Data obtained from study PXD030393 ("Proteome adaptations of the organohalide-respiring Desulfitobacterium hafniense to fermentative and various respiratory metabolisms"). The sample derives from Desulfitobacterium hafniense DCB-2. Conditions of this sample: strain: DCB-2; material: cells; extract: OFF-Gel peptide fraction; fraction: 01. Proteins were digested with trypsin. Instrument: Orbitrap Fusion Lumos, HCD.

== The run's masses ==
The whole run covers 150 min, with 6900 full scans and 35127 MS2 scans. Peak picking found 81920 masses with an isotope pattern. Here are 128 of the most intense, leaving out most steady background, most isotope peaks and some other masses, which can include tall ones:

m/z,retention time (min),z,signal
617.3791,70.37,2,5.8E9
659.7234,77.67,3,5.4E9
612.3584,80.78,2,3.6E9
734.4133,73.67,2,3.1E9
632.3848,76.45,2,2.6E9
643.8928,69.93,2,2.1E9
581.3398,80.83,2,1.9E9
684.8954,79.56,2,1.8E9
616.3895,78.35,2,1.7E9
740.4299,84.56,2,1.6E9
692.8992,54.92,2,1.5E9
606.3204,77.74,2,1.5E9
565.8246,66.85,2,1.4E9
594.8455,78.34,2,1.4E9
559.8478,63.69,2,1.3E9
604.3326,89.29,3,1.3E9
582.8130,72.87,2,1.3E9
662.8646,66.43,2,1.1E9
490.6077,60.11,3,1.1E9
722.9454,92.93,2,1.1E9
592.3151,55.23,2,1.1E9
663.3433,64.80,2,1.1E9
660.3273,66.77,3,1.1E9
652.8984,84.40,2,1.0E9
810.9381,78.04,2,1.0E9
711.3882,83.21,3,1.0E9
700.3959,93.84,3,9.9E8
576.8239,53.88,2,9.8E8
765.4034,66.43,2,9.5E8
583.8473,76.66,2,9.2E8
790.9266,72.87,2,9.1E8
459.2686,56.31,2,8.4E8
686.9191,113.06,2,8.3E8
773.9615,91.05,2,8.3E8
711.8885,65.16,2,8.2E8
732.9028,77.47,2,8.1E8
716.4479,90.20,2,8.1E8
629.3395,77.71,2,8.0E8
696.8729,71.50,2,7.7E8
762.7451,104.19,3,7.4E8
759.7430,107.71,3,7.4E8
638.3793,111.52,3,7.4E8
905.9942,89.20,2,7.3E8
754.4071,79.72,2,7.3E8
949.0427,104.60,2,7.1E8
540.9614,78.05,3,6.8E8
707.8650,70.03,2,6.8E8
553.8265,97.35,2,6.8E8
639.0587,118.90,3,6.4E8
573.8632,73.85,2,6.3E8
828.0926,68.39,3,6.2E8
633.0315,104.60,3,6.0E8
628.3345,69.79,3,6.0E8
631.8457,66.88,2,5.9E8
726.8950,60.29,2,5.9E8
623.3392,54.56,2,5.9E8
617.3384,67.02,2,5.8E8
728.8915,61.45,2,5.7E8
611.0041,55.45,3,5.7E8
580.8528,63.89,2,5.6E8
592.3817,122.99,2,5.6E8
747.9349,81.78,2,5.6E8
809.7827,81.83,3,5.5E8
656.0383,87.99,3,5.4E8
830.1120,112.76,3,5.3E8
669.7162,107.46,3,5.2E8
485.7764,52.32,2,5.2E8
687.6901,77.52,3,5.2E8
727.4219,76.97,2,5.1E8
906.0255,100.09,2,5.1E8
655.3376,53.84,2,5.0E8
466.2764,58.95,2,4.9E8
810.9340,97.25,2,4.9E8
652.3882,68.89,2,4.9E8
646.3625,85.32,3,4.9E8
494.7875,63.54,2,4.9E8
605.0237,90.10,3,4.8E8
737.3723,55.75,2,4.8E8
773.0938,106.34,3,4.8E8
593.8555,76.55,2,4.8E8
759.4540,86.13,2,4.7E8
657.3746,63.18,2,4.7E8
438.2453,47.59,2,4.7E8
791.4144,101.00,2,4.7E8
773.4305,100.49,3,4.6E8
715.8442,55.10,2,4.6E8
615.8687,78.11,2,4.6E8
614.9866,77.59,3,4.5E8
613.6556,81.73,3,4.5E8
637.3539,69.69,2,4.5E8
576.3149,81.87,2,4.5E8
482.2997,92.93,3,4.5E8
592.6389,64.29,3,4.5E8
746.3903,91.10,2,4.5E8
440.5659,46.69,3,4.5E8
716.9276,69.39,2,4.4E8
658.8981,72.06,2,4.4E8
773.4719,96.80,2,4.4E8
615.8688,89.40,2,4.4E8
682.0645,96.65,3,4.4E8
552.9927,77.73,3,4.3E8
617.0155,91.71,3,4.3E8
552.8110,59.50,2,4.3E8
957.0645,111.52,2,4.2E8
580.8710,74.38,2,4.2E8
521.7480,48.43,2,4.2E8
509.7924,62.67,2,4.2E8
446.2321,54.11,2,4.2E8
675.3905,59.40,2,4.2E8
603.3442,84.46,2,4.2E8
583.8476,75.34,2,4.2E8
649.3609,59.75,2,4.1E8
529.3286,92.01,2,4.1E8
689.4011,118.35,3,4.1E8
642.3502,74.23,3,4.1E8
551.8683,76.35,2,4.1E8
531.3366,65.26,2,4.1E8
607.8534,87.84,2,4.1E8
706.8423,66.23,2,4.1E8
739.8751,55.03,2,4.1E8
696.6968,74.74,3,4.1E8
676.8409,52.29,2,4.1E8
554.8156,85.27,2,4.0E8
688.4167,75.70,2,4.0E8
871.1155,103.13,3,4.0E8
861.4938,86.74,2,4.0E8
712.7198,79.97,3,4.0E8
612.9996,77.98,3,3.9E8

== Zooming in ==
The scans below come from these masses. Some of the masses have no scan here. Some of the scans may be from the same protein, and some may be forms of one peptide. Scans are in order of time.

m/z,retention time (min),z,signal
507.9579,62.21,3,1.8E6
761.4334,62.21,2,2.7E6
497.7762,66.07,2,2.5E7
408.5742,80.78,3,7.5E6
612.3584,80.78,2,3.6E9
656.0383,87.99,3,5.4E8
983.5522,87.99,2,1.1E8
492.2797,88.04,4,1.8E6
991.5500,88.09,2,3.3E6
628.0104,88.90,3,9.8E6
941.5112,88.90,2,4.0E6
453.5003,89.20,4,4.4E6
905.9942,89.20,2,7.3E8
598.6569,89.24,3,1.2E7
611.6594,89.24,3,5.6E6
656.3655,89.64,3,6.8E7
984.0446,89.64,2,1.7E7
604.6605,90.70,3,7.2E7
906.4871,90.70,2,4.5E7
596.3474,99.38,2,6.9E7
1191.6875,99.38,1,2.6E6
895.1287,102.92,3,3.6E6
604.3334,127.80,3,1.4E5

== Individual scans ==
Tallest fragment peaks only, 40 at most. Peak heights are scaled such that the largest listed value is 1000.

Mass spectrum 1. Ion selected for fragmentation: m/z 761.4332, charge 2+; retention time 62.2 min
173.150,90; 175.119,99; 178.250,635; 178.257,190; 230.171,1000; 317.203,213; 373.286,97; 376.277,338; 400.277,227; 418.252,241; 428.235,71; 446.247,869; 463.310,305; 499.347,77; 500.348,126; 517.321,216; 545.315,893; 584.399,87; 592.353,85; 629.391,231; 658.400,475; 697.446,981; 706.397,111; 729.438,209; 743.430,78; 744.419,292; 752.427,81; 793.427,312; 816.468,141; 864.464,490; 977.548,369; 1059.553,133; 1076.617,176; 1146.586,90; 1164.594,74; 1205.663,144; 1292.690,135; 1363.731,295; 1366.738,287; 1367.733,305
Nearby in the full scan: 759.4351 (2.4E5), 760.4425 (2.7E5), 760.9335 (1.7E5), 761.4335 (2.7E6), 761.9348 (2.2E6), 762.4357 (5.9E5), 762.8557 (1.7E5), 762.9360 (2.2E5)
Top hit: [+229.1629]-SEVIASNESK[+229.1629]
Probability correct: 0.99
Alternative assignments: none
Source protein: Putative cell wall binding repeat 2-containing protein (Dhaf_4483, B8FWI6)
Peak labels: 230.171: cleaved tag, 545.315: b3, 446.247: b2, 864.464: y6, 658.400: b4, 977.548: y7, 376.277: y1, 793.427: y5, 463.310: y2, 418.252: a2, 517.321: a3, 317.203: b1, 729.438: b5, 1076.617: y8, 1205.663: y9, 816.468: b6, 1059.553: b8, 706.397: y4, 1146.586: b9, 592.353: y3, 752.427: p-H2O(2+), 428.235: b2-H2O

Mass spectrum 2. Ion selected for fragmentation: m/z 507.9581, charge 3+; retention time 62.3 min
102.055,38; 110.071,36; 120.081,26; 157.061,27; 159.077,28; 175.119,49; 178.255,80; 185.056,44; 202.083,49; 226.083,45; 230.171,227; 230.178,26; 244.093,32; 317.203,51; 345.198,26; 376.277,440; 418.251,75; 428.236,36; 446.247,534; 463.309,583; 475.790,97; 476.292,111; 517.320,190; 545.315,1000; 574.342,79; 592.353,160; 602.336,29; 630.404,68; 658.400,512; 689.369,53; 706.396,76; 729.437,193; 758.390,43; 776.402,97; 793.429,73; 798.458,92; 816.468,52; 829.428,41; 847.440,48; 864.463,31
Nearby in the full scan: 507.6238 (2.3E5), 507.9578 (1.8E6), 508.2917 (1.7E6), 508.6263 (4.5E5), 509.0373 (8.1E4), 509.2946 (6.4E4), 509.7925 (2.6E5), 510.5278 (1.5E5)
Same neutral mass as scan 1, in a different charge state and at about the same time. The peaks in common include scan 1's b5, b6, y1, y2, y3, y4, y5 and y6.
Top hit: [+229.1629]-SEVIASNESK[+229.1629]
Probability correct: 0.99
Alternative assignments: none
Source protein: Putative cell wall binding repeat 2-containing protein (Dhaf_4483, B8FWI6)
Peak labels: 545.315: b3, 463.309: y2, 446.247: b2, 658.400: b4, 376.277: y1, 230.171: cleaved tag, 729.437: b5, 517.320: a3, 592.353: y3, 776.402: y5-NH3, 798.458: b6-H2O, 574.342: y3-H2O, 706.396: y4, 418.251: a2, 793.429: y5, 630.404: a4, 689.369: y4-NH3, 816.468: b6, 317.203: b1, 202.083: internal SN, 847.440: y6-NH3, 226.083: internal NE-H2O, 102.055: E immonium, 428.236: b2-H2O, 244.093: internal NE, 864.463: y6, 159.077: internal AS

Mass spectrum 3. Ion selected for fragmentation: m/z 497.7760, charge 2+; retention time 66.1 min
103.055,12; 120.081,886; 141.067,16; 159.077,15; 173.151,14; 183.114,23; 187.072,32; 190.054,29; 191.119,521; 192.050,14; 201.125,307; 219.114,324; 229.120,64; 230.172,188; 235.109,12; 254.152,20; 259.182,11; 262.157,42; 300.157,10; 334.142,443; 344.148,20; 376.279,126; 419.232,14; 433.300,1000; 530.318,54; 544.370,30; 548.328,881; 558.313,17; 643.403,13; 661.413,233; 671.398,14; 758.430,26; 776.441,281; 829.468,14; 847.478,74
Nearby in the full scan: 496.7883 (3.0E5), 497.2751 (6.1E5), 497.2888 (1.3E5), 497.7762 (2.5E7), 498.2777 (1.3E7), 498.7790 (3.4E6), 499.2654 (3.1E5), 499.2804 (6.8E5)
Top hit: FADLDGK[+229.1629]
Probability correct: 0.99
Alternative assignments: none
Source protein: Putative cell wall binding repeat 2-containing protein (Dhaf_4483, B8FWI6)
Peak labels: 433.300: y2, 120.081: F immonium, 548.328: y3, 191.119: a2, 334.142: b3, 219.114: b2, 201.125: internal DL-CO, 776.441: y5, 661.413: y4, 230.172: cleaved tag, 376.279: y1, 847.478: y6, 229.120: internal DL, 530.318: y3-H2O, 187.072: internal AD, 758.430: y5-H2O, 344.148: internal DLD, 159.077: internal AD-CO, 829.468: y6-H2O, 643.403: y4-H2O, 300.157: internal ADL

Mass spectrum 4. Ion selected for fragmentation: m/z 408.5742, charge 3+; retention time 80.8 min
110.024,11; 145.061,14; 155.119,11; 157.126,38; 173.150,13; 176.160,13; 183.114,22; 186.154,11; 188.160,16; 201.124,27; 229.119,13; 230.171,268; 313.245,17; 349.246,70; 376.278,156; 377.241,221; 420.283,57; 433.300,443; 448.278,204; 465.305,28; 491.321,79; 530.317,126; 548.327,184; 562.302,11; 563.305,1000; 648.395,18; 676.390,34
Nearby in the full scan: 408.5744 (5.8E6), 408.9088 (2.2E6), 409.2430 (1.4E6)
Against scan 3, the neutral mass is about 229.16 Da heavier. The peaks in common include that scan's y1, y2 and y3. Moved by the same mass: that scan's b2 to 448.278, b3 to 563.305.
Top hit: [+229.1629]-FADLDGK[+229.1629]
Probability correct: 0.99
Alternative assignments: none
Source protein: Putative cell wall binding repeat 2-containing protein (Dhaf_4483, B8FWI6)
Peak labels: 563.305: b3, 433.300: y2, 230.171: cleaved tag, 377.241: b1, 448.278: b2, 548.327: y3, 376.278: y1, 530.317: y3-H2O, 349.246: a1, 420.283: a2, 676.390: b4, 201.124: internal DL-CO, 648.395: a4, 229.119: internal DL

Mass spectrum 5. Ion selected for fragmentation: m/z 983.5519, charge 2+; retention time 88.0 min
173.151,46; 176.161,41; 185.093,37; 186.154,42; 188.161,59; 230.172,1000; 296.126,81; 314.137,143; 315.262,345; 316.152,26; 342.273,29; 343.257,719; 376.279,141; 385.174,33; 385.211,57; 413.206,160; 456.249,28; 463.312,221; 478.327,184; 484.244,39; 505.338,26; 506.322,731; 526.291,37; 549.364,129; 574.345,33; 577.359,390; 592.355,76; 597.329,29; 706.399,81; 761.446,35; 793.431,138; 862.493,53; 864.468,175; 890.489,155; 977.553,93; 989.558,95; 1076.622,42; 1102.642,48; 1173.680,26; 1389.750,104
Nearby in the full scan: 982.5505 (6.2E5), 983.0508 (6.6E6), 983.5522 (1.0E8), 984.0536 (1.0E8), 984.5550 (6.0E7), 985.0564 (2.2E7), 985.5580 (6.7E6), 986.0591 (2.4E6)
Relative to scan 2, the neutral mass is about 444.24 Da heavier. Recurring here: scan 2's y1, y2, y3, y4, y5 and y6. Shifted by that mass: scan 2's b1 to 761.446 (b5 here), b2 to 890.489 (b6 here), b3 to 989.558 (b7 here), b4 to 1102.642 (b8 here), b5 to 1173.680 (b9 here).
Top hit: [+229.1629]-LYAPSEVIASNESK[+229.1629]
Probability correct: 0.99
Alternative assignments: none
Source protein: Putative cell wall binding repeat 2-containing protein (Dhaf_4483, B8FWI6)
Peak labels: 230.172: cleaved tag, 506.322: b2, 343.257: b1, 577.359: b3, 315.262: a1, 463.312: y2, 478.327: a2, 864.468: y6, 413.206: internal PSEV, 890.489: b6, 314.137: internal PSE, 376.279: y1, 793.431: y5, 549.364: a3, 1389.750: y11, 989.558: b7, 977.553: y7, 296.126: internal PSE-H2O, 706.399: y4, 592.355: y3, 862.493: a6, 1102.642: b8, 1076.622: y8, 185.093: internal PS, 526.291: internal PSEVI, 761.446: b5, 385.174: internal APSE, 574.345: y3-H2O, 597.329: internal PSEVIA, 1173.680: b9, 316.152: internal SEV

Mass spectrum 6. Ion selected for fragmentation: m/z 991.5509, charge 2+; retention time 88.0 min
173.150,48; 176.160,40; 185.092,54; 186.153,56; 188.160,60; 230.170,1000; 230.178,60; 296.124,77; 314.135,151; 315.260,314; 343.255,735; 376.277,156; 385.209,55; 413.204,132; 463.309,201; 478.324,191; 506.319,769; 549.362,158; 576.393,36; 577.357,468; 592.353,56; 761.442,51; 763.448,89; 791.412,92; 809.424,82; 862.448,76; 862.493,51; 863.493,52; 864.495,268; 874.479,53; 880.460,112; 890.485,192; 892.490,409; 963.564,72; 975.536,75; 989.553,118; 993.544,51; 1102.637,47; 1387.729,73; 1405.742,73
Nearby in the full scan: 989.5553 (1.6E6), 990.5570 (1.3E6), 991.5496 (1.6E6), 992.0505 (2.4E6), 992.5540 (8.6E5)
Top hit: unknown

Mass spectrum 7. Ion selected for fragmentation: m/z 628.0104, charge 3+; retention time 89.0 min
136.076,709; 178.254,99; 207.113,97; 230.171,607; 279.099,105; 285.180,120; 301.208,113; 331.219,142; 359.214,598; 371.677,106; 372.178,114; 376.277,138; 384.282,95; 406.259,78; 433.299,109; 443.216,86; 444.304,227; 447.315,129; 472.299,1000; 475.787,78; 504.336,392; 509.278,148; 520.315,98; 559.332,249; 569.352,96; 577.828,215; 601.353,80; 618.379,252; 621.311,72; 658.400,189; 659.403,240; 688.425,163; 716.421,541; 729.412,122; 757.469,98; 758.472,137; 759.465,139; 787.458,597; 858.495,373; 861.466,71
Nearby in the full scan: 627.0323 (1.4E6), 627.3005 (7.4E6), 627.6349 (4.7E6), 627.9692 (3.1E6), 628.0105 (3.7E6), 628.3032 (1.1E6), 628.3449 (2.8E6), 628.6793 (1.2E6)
Top hit: [+229.1629]-EIPFAAYDQNGK[+229.1629]A
Probability correct: 0.99
Alternative assignments: none
Source protein: Putative cell wall binding repeat 2-containing protein (Dhaf_4483, B8FWI6)
Peak labels: 472.299: b2, 136.076: Y immonium, 230.171: cleaved tag, 359.214: b1, 787.458: b5, 716.421: b4, 504.336: y3, 858.495: b6, 618.379: y4, 444.304: a2, 688.425: a4, 331.219: a1, 759.465: a5, 447.315: y2, 729.412: y5-NH3, 279.099: internal YD, 569.352: b3, 601.353: y4-NH3, 861.466: y6

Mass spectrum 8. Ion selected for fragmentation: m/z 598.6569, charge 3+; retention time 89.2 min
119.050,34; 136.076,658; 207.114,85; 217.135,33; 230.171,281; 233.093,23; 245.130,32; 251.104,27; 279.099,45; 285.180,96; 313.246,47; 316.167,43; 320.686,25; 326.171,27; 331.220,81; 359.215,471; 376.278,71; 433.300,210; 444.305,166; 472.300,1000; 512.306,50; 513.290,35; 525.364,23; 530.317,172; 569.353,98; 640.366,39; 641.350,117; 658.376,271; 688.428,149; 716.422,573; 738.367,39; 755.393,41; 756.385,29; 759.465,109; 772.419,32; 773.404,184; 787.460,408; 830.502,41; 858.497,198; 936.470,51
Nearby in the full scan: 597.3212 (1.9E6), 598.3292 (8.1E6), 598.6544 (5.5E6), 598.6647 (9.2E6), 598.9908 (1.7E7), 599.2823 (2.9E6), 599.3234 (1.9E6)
Relative to scan 7, the neutral mass is about 88.06 Da lighter. Shared peaks include scan 7's b1, b2, b3, b4, b5 and b6. Moved by the same mass: that scan's y4 to 530.317 (y3 here), y6 to 773.404 (y5 here).
Top hit: [+229.1629]-EIPFAAYDQN[-17.0265]GK[+229.1629]
Probability correct: 0.75
Alternative assignments: anything else - 0.25
Source protein: Putative cell wall binding repeat 2-containing protein (Dhaf_4483, B8FWI6), if the peptide is right
Peak labels: 472.300: b2, 136.076: Y immonium, 716.422: b4, 359.215: b1, 787.460: b5, 230.171: cleaved tag, 658.376: y4, 433.300: y2, 858.497: b6, 773.404: y5, 530.317: y3, 444.305: a2, 688.428: a4, 641.350: y4-NH3, 759.465: a5, 569.353: b3, 331.220: a1, 376.278: y1, 936.470: y6, 512.306: y3-H2O, 279.099: internal YD, 316.167: internal PFA, 755.393: y5-H2O, 830.502: a6, 640.366: y4-H2O, 513.290: y3-NH3, 217.135: internal PF-CO, 245.130: internal PF, 756.385: y5-NH3, 251.104: internal YD-CO

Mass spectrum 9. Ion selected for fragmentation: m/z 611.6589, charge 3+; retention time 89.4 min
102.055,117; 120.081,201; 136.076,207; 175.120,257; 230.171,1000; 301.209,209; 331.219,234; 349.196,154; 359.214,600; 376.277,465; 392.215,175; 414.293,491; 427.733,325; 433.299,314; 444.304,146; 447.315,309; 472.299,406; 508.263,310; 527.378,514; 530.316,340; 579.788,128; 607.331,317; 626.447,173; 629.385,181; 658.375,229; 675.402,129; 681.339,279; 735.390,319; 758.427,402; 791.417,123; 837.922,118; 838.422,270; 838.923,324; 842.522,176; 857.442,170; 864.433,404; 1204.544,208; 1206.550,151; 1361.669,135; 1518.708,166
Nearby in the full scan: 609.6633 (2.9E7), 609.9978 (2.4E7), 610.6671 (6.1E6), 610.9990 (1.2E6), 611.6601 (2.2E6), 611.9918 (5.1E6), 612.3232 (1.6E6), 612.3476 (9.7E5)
Top hit: [+229.1629]-EIPFAAYDQNGK[+229.1629] + a sodium ion in place of a proton (+21.982 Da) (site open)
Probability correct: 0.40
Alternative assignments: anything else - 0.60
Source protein: Putative cell wall binding repeat 2-containing protein (Dhaf_4483, B8FWI6), if the peptide is right
Peak labels: 230.171: cleaved tag, 359.214: b1, 376.277: y1, 472.299: b2, 530.316: y3-NH3, 433.299: y2, 681.339: y10(2+), 331.219: a1, 658.375: y4-NH3, 136.076: Y immonium, 120.081: F immonium, 444.304: a2, 1361.669: y10, 675.402: y4, 102.055: E immonium

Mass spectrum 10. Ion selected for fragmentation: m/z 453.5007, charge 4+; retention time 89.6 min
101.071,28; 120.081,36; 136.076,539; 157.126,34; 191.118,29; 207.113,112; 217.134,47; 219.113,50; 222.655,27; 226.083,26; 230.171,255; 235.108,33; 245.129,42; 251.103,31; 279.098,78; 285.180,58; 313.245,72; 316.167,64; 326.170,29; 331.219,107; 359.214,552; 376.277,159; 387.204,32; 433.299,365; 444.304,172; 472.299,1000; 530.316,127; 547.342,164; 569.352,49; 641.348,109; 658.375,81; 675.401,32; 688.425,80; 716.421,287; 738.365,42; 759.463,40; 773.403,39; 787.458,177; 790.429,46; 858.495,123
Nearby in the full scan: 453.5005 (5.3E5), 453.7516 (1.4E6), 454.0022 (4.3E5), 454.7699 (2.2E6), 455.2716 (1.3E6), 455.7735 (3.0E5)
Compared with scan 7, this peptide measures about 71.04 Da lighter. Shared peaks include that scan's b1, b2, b3, b4, b5 and b6. Moved by the same mass: scan 7's y2 to 376.277 (y1 here), y3 to 433.299 (y2 here), y4 to 547.342 (y3 here), y6 to 790.429 (y5 here).
Top hit: [+229.1629]-EIPFAAYDQNGK[+229.1629]
Probability correct: 0.99
Alternative assignments: none
Source protein: Putative cell wall binding repeat 2-containing protein (Dhaf_4483, B8FWI6)
Peak labels: 472.299: b2, 359.214: b1, 136.076: Y immonium, 433.299: y2, 716.421: b4, 230.171: cleaved tag, 787.458: b5, 444.304: a2, 547.342: y3, 376.277: y1, 530.316: y3-NH3, 858.495: b6, 207.113: internal AY-CO, 331.219: a1, 658.375: y4-NH3, 688.425: a4, 279.098: internal YD, 316.167: internal PFA, 219.113: internal FA, 569.352: b3, 217.134: internal PF-CO, 790.429: y5, 245.129: internal PF, 759.463: a5, 773.403: y5-NH3, 120.081: F immonium, 235.108: internal AY, 387.204: y5-NH3(2+), 675.401: y4, 251.103: internal YD-CO, 191.118: internal FA-CO, 101.071: Q immonium

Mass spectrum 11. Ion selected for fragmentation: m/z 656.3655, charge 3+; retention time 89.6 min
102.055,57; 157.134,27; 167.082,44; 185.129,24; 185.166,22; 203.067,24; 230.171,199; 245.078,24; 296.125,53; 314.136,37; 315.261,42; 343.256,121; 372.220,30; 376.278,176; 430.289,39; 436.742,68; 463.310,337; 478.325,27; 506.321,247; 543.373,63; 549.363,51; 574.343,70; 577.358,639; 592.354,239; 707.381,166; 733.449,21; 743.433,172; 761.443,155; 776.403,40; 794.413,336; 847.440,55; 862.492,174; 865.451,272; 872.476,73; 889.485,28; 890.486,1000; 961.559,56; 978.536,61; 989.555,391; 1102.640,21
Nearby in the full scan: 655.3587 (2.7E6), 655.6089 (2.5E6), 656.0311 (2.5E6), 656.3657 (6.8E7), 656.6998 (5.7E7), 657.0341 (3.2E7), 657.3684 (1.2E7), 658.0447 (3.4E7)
Relative to scan 5, this peptide measures about 0.99 Da heavier. The peaks in common include that scan's b3, b5, b6, b7, b8, y1, y2 and y3. Shifted by that mass: scan 5's y4 to 707.381, y5 to 794.413, y6 to 865.451, y7 to 978.536.
Top hit: [+229.1629]-LYAPSEVIASN[+0.9840]ESK[+229.1629]
Probability correct: 0.99
Alternative assignments: none
Source protein: Putative cell wall binding repeat 2-containing protein (Dhaf_4483, B8FWI6)
Peak labels: 890.486: b6, 577.358: b3, 989.555: b7, 463.310: y2, 794.413: y5, 865.451: y6, 506.321: b2, 592.354: y3, 230.171: cleaved tag, 376.278: y1, 862.492: a6, 743.433: b5-H2O, 707.381: y4, 761.443: b5, 343.256: b1, 872.476: b6-H2O, 574.343: y3-H2O, 978.536: y7, 102.055: E immonium, 961.559: a7, 847.440: y6-H2O, 296.125: internal PSE-H2O, 549.363: a3, 315.261: a1, 776.403: y5-H2O, 314.136: internal PSE, 478.325: a2, 157.134: internal IA-CO, 245.078: internal N[+0.9840]E, 185.129: internal IA, 203.067: internal SN[+0.9840], 733.449: a5, 1102.640: b8

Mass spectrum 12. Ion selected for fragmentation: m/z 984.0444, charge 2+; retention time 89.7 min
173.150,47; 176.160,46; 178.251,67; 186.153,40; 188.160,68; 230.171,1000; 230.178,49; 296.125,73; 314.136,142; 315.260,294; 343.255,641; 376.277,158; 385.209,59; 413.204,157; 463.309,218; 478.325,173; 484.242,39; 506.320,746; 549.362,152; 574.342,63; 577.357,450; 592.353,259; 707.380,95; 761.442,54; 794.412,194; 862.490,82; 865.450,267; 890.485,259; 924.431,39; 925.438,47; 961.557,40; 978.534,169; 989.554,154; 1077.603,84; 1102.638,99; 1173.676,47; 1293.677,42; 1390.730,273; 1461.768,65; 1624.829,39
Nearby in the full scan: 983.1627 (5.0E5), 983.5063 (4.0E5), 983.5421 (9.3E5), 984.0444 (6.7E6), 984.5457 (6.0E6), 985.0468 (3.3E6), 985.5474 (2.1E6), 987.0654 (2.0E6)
Same neutral mass as scan 11, in a different charge state and at about the same time. The peaks in common include that scan's b8, y1, y2, y3, y4, y5, y6 and y7.
Top hit: [+229.1629]-LYAPSEVIASN[+0.9840]ESK[+229.1629]
Probability correct: 0.99
Alternative assignments: none
Source protein: Putative cell wall binding repeat 2-containing protein (Dhaf_4483, B8FWI6)
Peak labels: 230.171: cleaved tag, 506.320: b2, 343.255: b1, 577.357: b3, 315.260: a1, 1390.730: y11, 865.450: y6, 890.485: b6, 592.353: y3, 463.309: y2, 794.412: y5, 478.325: a2, 978.534: y7, 376.277: y1, 413.204: internal PSEV, 989.554: b7, 549.362: a3, 314.136: internal PSE, 1102.638: b8, 707.380: y4, 1077.603: y8, 862.490: a6, 296.125: internal PSE-H2O, 1461.768: y12, 574.342: y3-H2O, 761.442: b5, 1173.676: b9, 1293.677: y10, 961.557: a7, 1624.829: y13

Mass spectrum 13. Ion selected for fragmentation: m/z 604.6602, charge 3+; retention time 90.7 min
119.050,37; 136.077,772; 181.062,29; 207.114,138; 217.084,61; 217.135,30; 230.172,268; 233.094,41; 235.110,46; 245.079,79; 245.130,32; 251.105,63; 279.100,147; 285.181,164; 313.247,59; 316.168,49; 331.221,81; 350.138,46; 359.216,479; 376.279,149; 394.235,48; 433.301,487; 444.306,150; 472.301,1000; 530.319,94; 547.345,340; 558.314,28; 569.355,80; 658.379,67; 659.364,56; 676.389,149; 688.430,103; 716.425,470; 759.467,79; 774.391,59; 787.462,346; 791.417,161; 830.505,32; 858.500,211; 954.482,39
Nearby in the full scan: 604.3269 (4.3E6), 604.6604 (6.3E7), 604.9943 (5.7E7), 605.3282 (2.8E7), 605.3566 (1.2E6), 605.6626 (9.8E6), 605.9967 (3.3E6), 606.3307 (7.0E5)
Against scan 10, this peptide measures about 0.99 Da heavier. The peaks in common include that scan's b2, b3, b4, b5, b6, y1, y2 and y3. Shifted by that mass: that scan's y4 to 676.389, y5 to 791.417.
Top hit: [+229.1629]-EIPFAAYDQ[+0.9840]NGK[+229.1629]
Probability correct: 0.90
Alternative assignments: [+229.1629]-EIPFAAYDQN[+0.9840]GK[+229.1629] - 0.05
Source protein: Putative cell wall binding repeat 2-containing protein (Dhaf_4483, B8FWI6)
Peak labels, taking the likeliest candidate: 472.301: b2, 136.077: Y immonium, 433.301: y2, 359.216: b1, 716.425: b4, 787.462: b5, 547.345: y3, 230.172: cleaved tag, 858.500: b6, 791.417: y5, 444.306: a2, 376.279: y1, 676.389: y4, 279.100: internal YD, 207.114: internal AY-CO, 688.430: a4, 530.319: y3-NH3, 331.221: a1, 569.355: b3, 759.467: a5, 245.079: internal DQ[+0.9840], 658.379: y4-H2O, 251.105: internal YD-CO, 217.084: internal DQ[+0.9840]-CO, 774.391: y5-NH3, 659.364: y4-NH3, 316.168: internal PFA, 350.138: internal AYD, 235.110: internal AY, 954.482: y6, 830.505: a6, 245.130: internal PF, 217.135: internal PF-CO

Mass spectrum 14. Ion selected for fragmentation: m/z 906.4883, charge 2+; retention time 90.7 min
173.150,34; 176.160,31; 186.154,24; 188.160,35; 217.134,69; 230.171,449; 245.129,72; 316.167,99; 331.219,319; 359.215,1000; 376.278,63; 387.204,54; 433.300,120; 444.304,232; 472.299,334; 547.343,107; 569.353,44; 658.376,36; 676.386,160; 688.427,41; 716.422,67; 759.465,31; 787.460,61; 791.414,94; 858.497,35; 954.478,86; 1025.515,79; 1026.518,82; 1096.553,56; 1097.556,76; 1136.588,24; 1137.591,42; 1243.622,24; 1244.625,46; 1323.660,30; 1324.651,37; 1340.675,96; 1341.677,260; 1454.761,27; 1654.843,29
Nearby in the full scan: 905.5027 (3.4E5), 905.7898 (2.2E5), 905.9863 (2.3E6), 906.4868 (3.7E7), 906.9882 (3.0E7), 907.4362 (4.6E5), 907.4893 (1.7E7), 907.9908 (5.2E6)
The same neutral mass as scan 13, at another charge and at about the same time. The peaks in common include scan 13's b5, b6, y1, y2, y3, y4, y5 and y6.
Top hit: [+229.1629]-EIPFAAYDQ[+0.9840]NGK[+229.1629]
Probability correct: 0.98
Alternative assignments: none
Source protein: Putative cell wall binding repeat 2-containing protein (Dhaf_4483, B8FWI6)
Peak labels: 359.215: b1, 230.171: cleaved tag, 472.299: b2, 331.219: a1, 444.304: a2, 676.386: y4, 433.300: y2, 547.343: y3, 316.167: internal PFA, 1340.675: y10, 791.414: y5, 954.478: y6, 1026.518: y7 13C, 1025.515: y7, 1097.556: y8 13C, 245.129: internal PF, 217.134: internal PF-CO, 716.422: b4, 376.278: y1, 787.460: b5, 1096.553: y8, 387.204: internal PFAA, 569.353: b3, 688.427: a4, 658.376: y4-H2O, 858.497: b6, 759.465: a5, 1323.660: y10-NH3, 1136.588: b8, 1243.622: y9

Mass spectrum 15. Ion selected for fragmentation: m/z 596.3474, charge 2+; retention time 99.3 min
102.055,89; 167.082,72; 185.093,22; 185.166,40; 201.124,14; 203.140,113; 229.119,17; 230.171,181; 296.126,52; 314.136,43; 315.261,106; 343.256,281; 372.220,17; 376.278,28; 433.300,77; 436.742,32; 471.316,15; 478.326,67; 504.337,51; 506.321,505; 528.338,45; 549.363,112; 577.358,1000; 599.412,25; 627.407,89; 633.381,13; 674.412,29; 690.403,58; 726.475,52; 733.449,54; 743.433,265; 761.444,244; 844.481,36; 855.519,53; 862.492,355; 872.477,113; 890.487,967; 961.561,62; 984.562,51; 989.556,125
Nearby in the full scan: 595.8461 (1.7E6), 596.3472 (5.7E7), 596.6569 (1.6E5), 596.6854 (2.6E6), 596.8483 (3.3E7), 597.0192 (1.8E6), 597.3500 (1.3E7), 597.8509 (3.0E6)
Relative to scan 5, the neutral mass is about 774.41 Da lighter. Recurring here: that scan's b1, b2, b3, b5, b6 and b7. Shifted by that mass: that scan's y7 to 203.140 (y2 here).
Top hit: [+229.1629]-LYAPSEVIA
Probability correct: 0.99
Alternative assignments: none
Source protein: Putative cell wall binding repeat 2-containing protein (Dhaf_4483, B8FWI6)
Peak labels: 577.358: b3, 890.487: b6, 506.321: b2, 862.492: a6, 343.256: b1, 743.433: b5-H2O, 761.444: b5, 230.171: cleaved tag, 989.556: b7, 203.140: y2, 872.477: b6-H2O, 549.363: a3, 315.261: a1, 102.055: E immonium, 167.082: internal PS-H2O, 478.326: a2, 961.561: a7, 733.449: a5, 296.126: internal PSE-H2O, 314.136: internal PSE, 674.412: b4, 185.093: internal PS, 229.119: internal EV, 201.124: internal EV-CO

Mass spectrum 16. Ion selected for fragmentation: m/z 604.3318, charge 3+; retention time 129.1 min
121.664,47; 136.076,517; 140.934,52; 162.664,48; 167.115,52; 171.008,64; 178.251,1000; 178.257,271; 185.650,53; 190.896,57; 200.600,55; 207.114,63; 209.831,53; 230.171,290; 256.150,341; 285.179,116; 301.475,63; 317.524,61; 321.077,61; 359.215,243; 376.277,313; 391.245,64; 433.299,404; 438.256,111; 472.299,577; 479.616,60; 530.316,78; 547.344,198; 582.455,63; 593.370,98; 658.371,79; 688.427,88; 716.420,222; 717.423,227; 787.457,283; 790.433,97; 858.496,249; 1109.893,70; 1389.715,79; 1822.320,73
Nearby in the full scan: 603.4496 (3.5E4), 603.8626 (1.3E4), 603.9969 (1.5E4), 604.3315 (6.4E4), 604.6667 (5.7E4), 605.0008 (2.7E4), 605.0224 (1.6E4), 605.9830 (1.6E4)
Same neutral mass as scan 10, at another charge, but 40 min later. Recurring here: scan 10's b2, b4, b5, b6, y1, y2, y3 and y5.
Top hit: [+229.1629]-EIPFAAYDQNGK[+229.1629]
Probability correct: 0.99
Alternative assignments: none
Source protein: Putative cell wall binding repeat 2-containing protein (Dhaf_4483, B8FWI6)
Peak labels: 472.299: b2, 136.076: Y immonium, 433.299: y2, 376.277: y1, 230.171: cleaved tag, 787.457: b5, 858.496: b6, 359.215: b1, 716.420: b4, 547.344: y3, 790.433: y5, 688.427: a4, 658.371: y4-NH3, 530.316: y3-NH3

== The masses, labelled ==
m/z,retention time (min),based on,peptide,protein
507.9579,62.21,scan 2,[+229.1629]-SEVIASNESK[+229.1629],Putative cell wall binding repeat 2-containing protein (B8FWI6)
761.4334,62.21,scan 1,[+229.1629]-SEVIASNESK[+229.1629],Putative cell wall binding repeat 2-containing protein (B8FWI6)
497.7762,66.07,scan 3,FADLDGK[+229.1629],Putative cell wall binding repeat 2-containing protein (B8FWI6)
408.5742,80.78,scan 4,[+229.1629]-FADLDGK[+229.1629],Putative cell wall binding repeat 2-containing protein (B8FWI6)
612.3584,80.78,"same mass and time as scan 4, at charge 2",[+229.1629]-FADLDGK[+229.1629],Putative cell wall binding repeat 2-containing protein (B8FWI6)
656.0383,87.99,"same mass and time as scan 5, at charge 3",[+229.1629]-LYAPSEVIASNESK[+229.1629],Putative cell wall binding repeat 2-containing protein (B8FWI6)
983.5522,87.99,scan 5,[+229.1629]-LYAPSEVIASNESK[+229.1629],Putative cell wall binding repeat 2-containing protein (B8FWI6)
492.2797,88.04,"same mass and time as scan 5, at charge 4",[+229.1629]-LYAPSEVIASNESK[+229.1629],Putative cell wall binding repeat 2-containing protein (B8FWI6)
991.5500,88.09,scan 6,not assigned,-
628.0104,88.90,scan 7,[+229.1629]-EIPFAAYDQNGK[+229.1629]A,Putative cell wall binding repeat 2-containing protein (B8FWI6)
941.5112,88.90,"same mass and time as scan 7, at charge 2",[+229.1629]-EIPFAAYDQNGK[+229.1629]A,Putative cell wall binding repeat 2-containing protein (B8FWI6)
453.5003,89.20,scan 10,[+229.1629]-EIPFAAYDQNGK[+229.1629],Putative cell wall binding repeat 2-containing protein (B8FWI6)
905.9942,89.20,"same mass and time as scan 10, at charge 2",[+229.1629]-EIPFAAYDQNGK[+229.1629],Putative cell wall binding repeat 2-containing protein (B8FWI6)
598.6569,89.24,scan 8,[+229.1629]-EIPFAAYDQN[-17.0265]GK[+229.1629] (uncertain),"Putative cell wall binding repeat 2-containing protein (B8FWI6), if the peptide is right"
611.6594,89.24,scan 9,"[+229.1629]-EIPFAAYDQNGK[+229.1629] and a sodium ion in place of a proton (+21.982 Da), position not fixed by the fragments (only a guess)","Putative cell wall binding repeat 2-containing protein (B8FWI6), if the peptide is right"
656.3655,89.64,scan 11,[+229.1629]-LYAPSEVIASN[+0.9840]ESK[+229.1629],Putative cell wall binding repeat 2-containing protein (B8FWI6)
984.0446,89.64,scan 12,[+229.1629]-LYAPSEVIASN[+0.9840]ESK[+229.1629],Putative cell wall binding repeat 2-containing protein (B8FWI6)
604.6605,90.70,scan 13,[+229.1629]-EIPFAAYDQ[+0.9840]NGK[+229.1629] (site uncertain),Putative cell wall binding repeat 2-containing protein (B8FWI6)
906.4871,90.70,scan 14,[+229.1629]-EIPFAAYDQ[+0.9840]NGK[+229.1629],Putative cell wall binding repeat 2-containing protein (B8FWI6)
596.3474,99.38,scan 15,[+229.1629]-LYAPSEVIA,Putative cell wall binding repeat 2-containing protein (B8FWI6)
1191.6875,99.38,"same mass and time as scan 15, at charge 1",[+229.1629]-LYAPSEVIA,Putative cell wall binding repeat 2-containing protein (B8FWI6)
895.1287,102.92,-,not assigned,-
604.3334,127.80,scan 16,[+229.1629]-EIPFAAYDQNGK[+229.1629],Putative cell wall binding repeat 2-containing protein (B8FWI6)

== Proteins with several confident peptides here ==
- Scans 1, 2, 3, 4, 5, 7, 10, 11, 12, 13, 14, 15 and 16: 6 peptides of Putative cell wall binding repeat 2-containing protein (Dhaf_4483, B8FWI6). These scans cover residues 631-657 and 661-667 of its 1135 residues. Scans 8 and 9 may belong here too.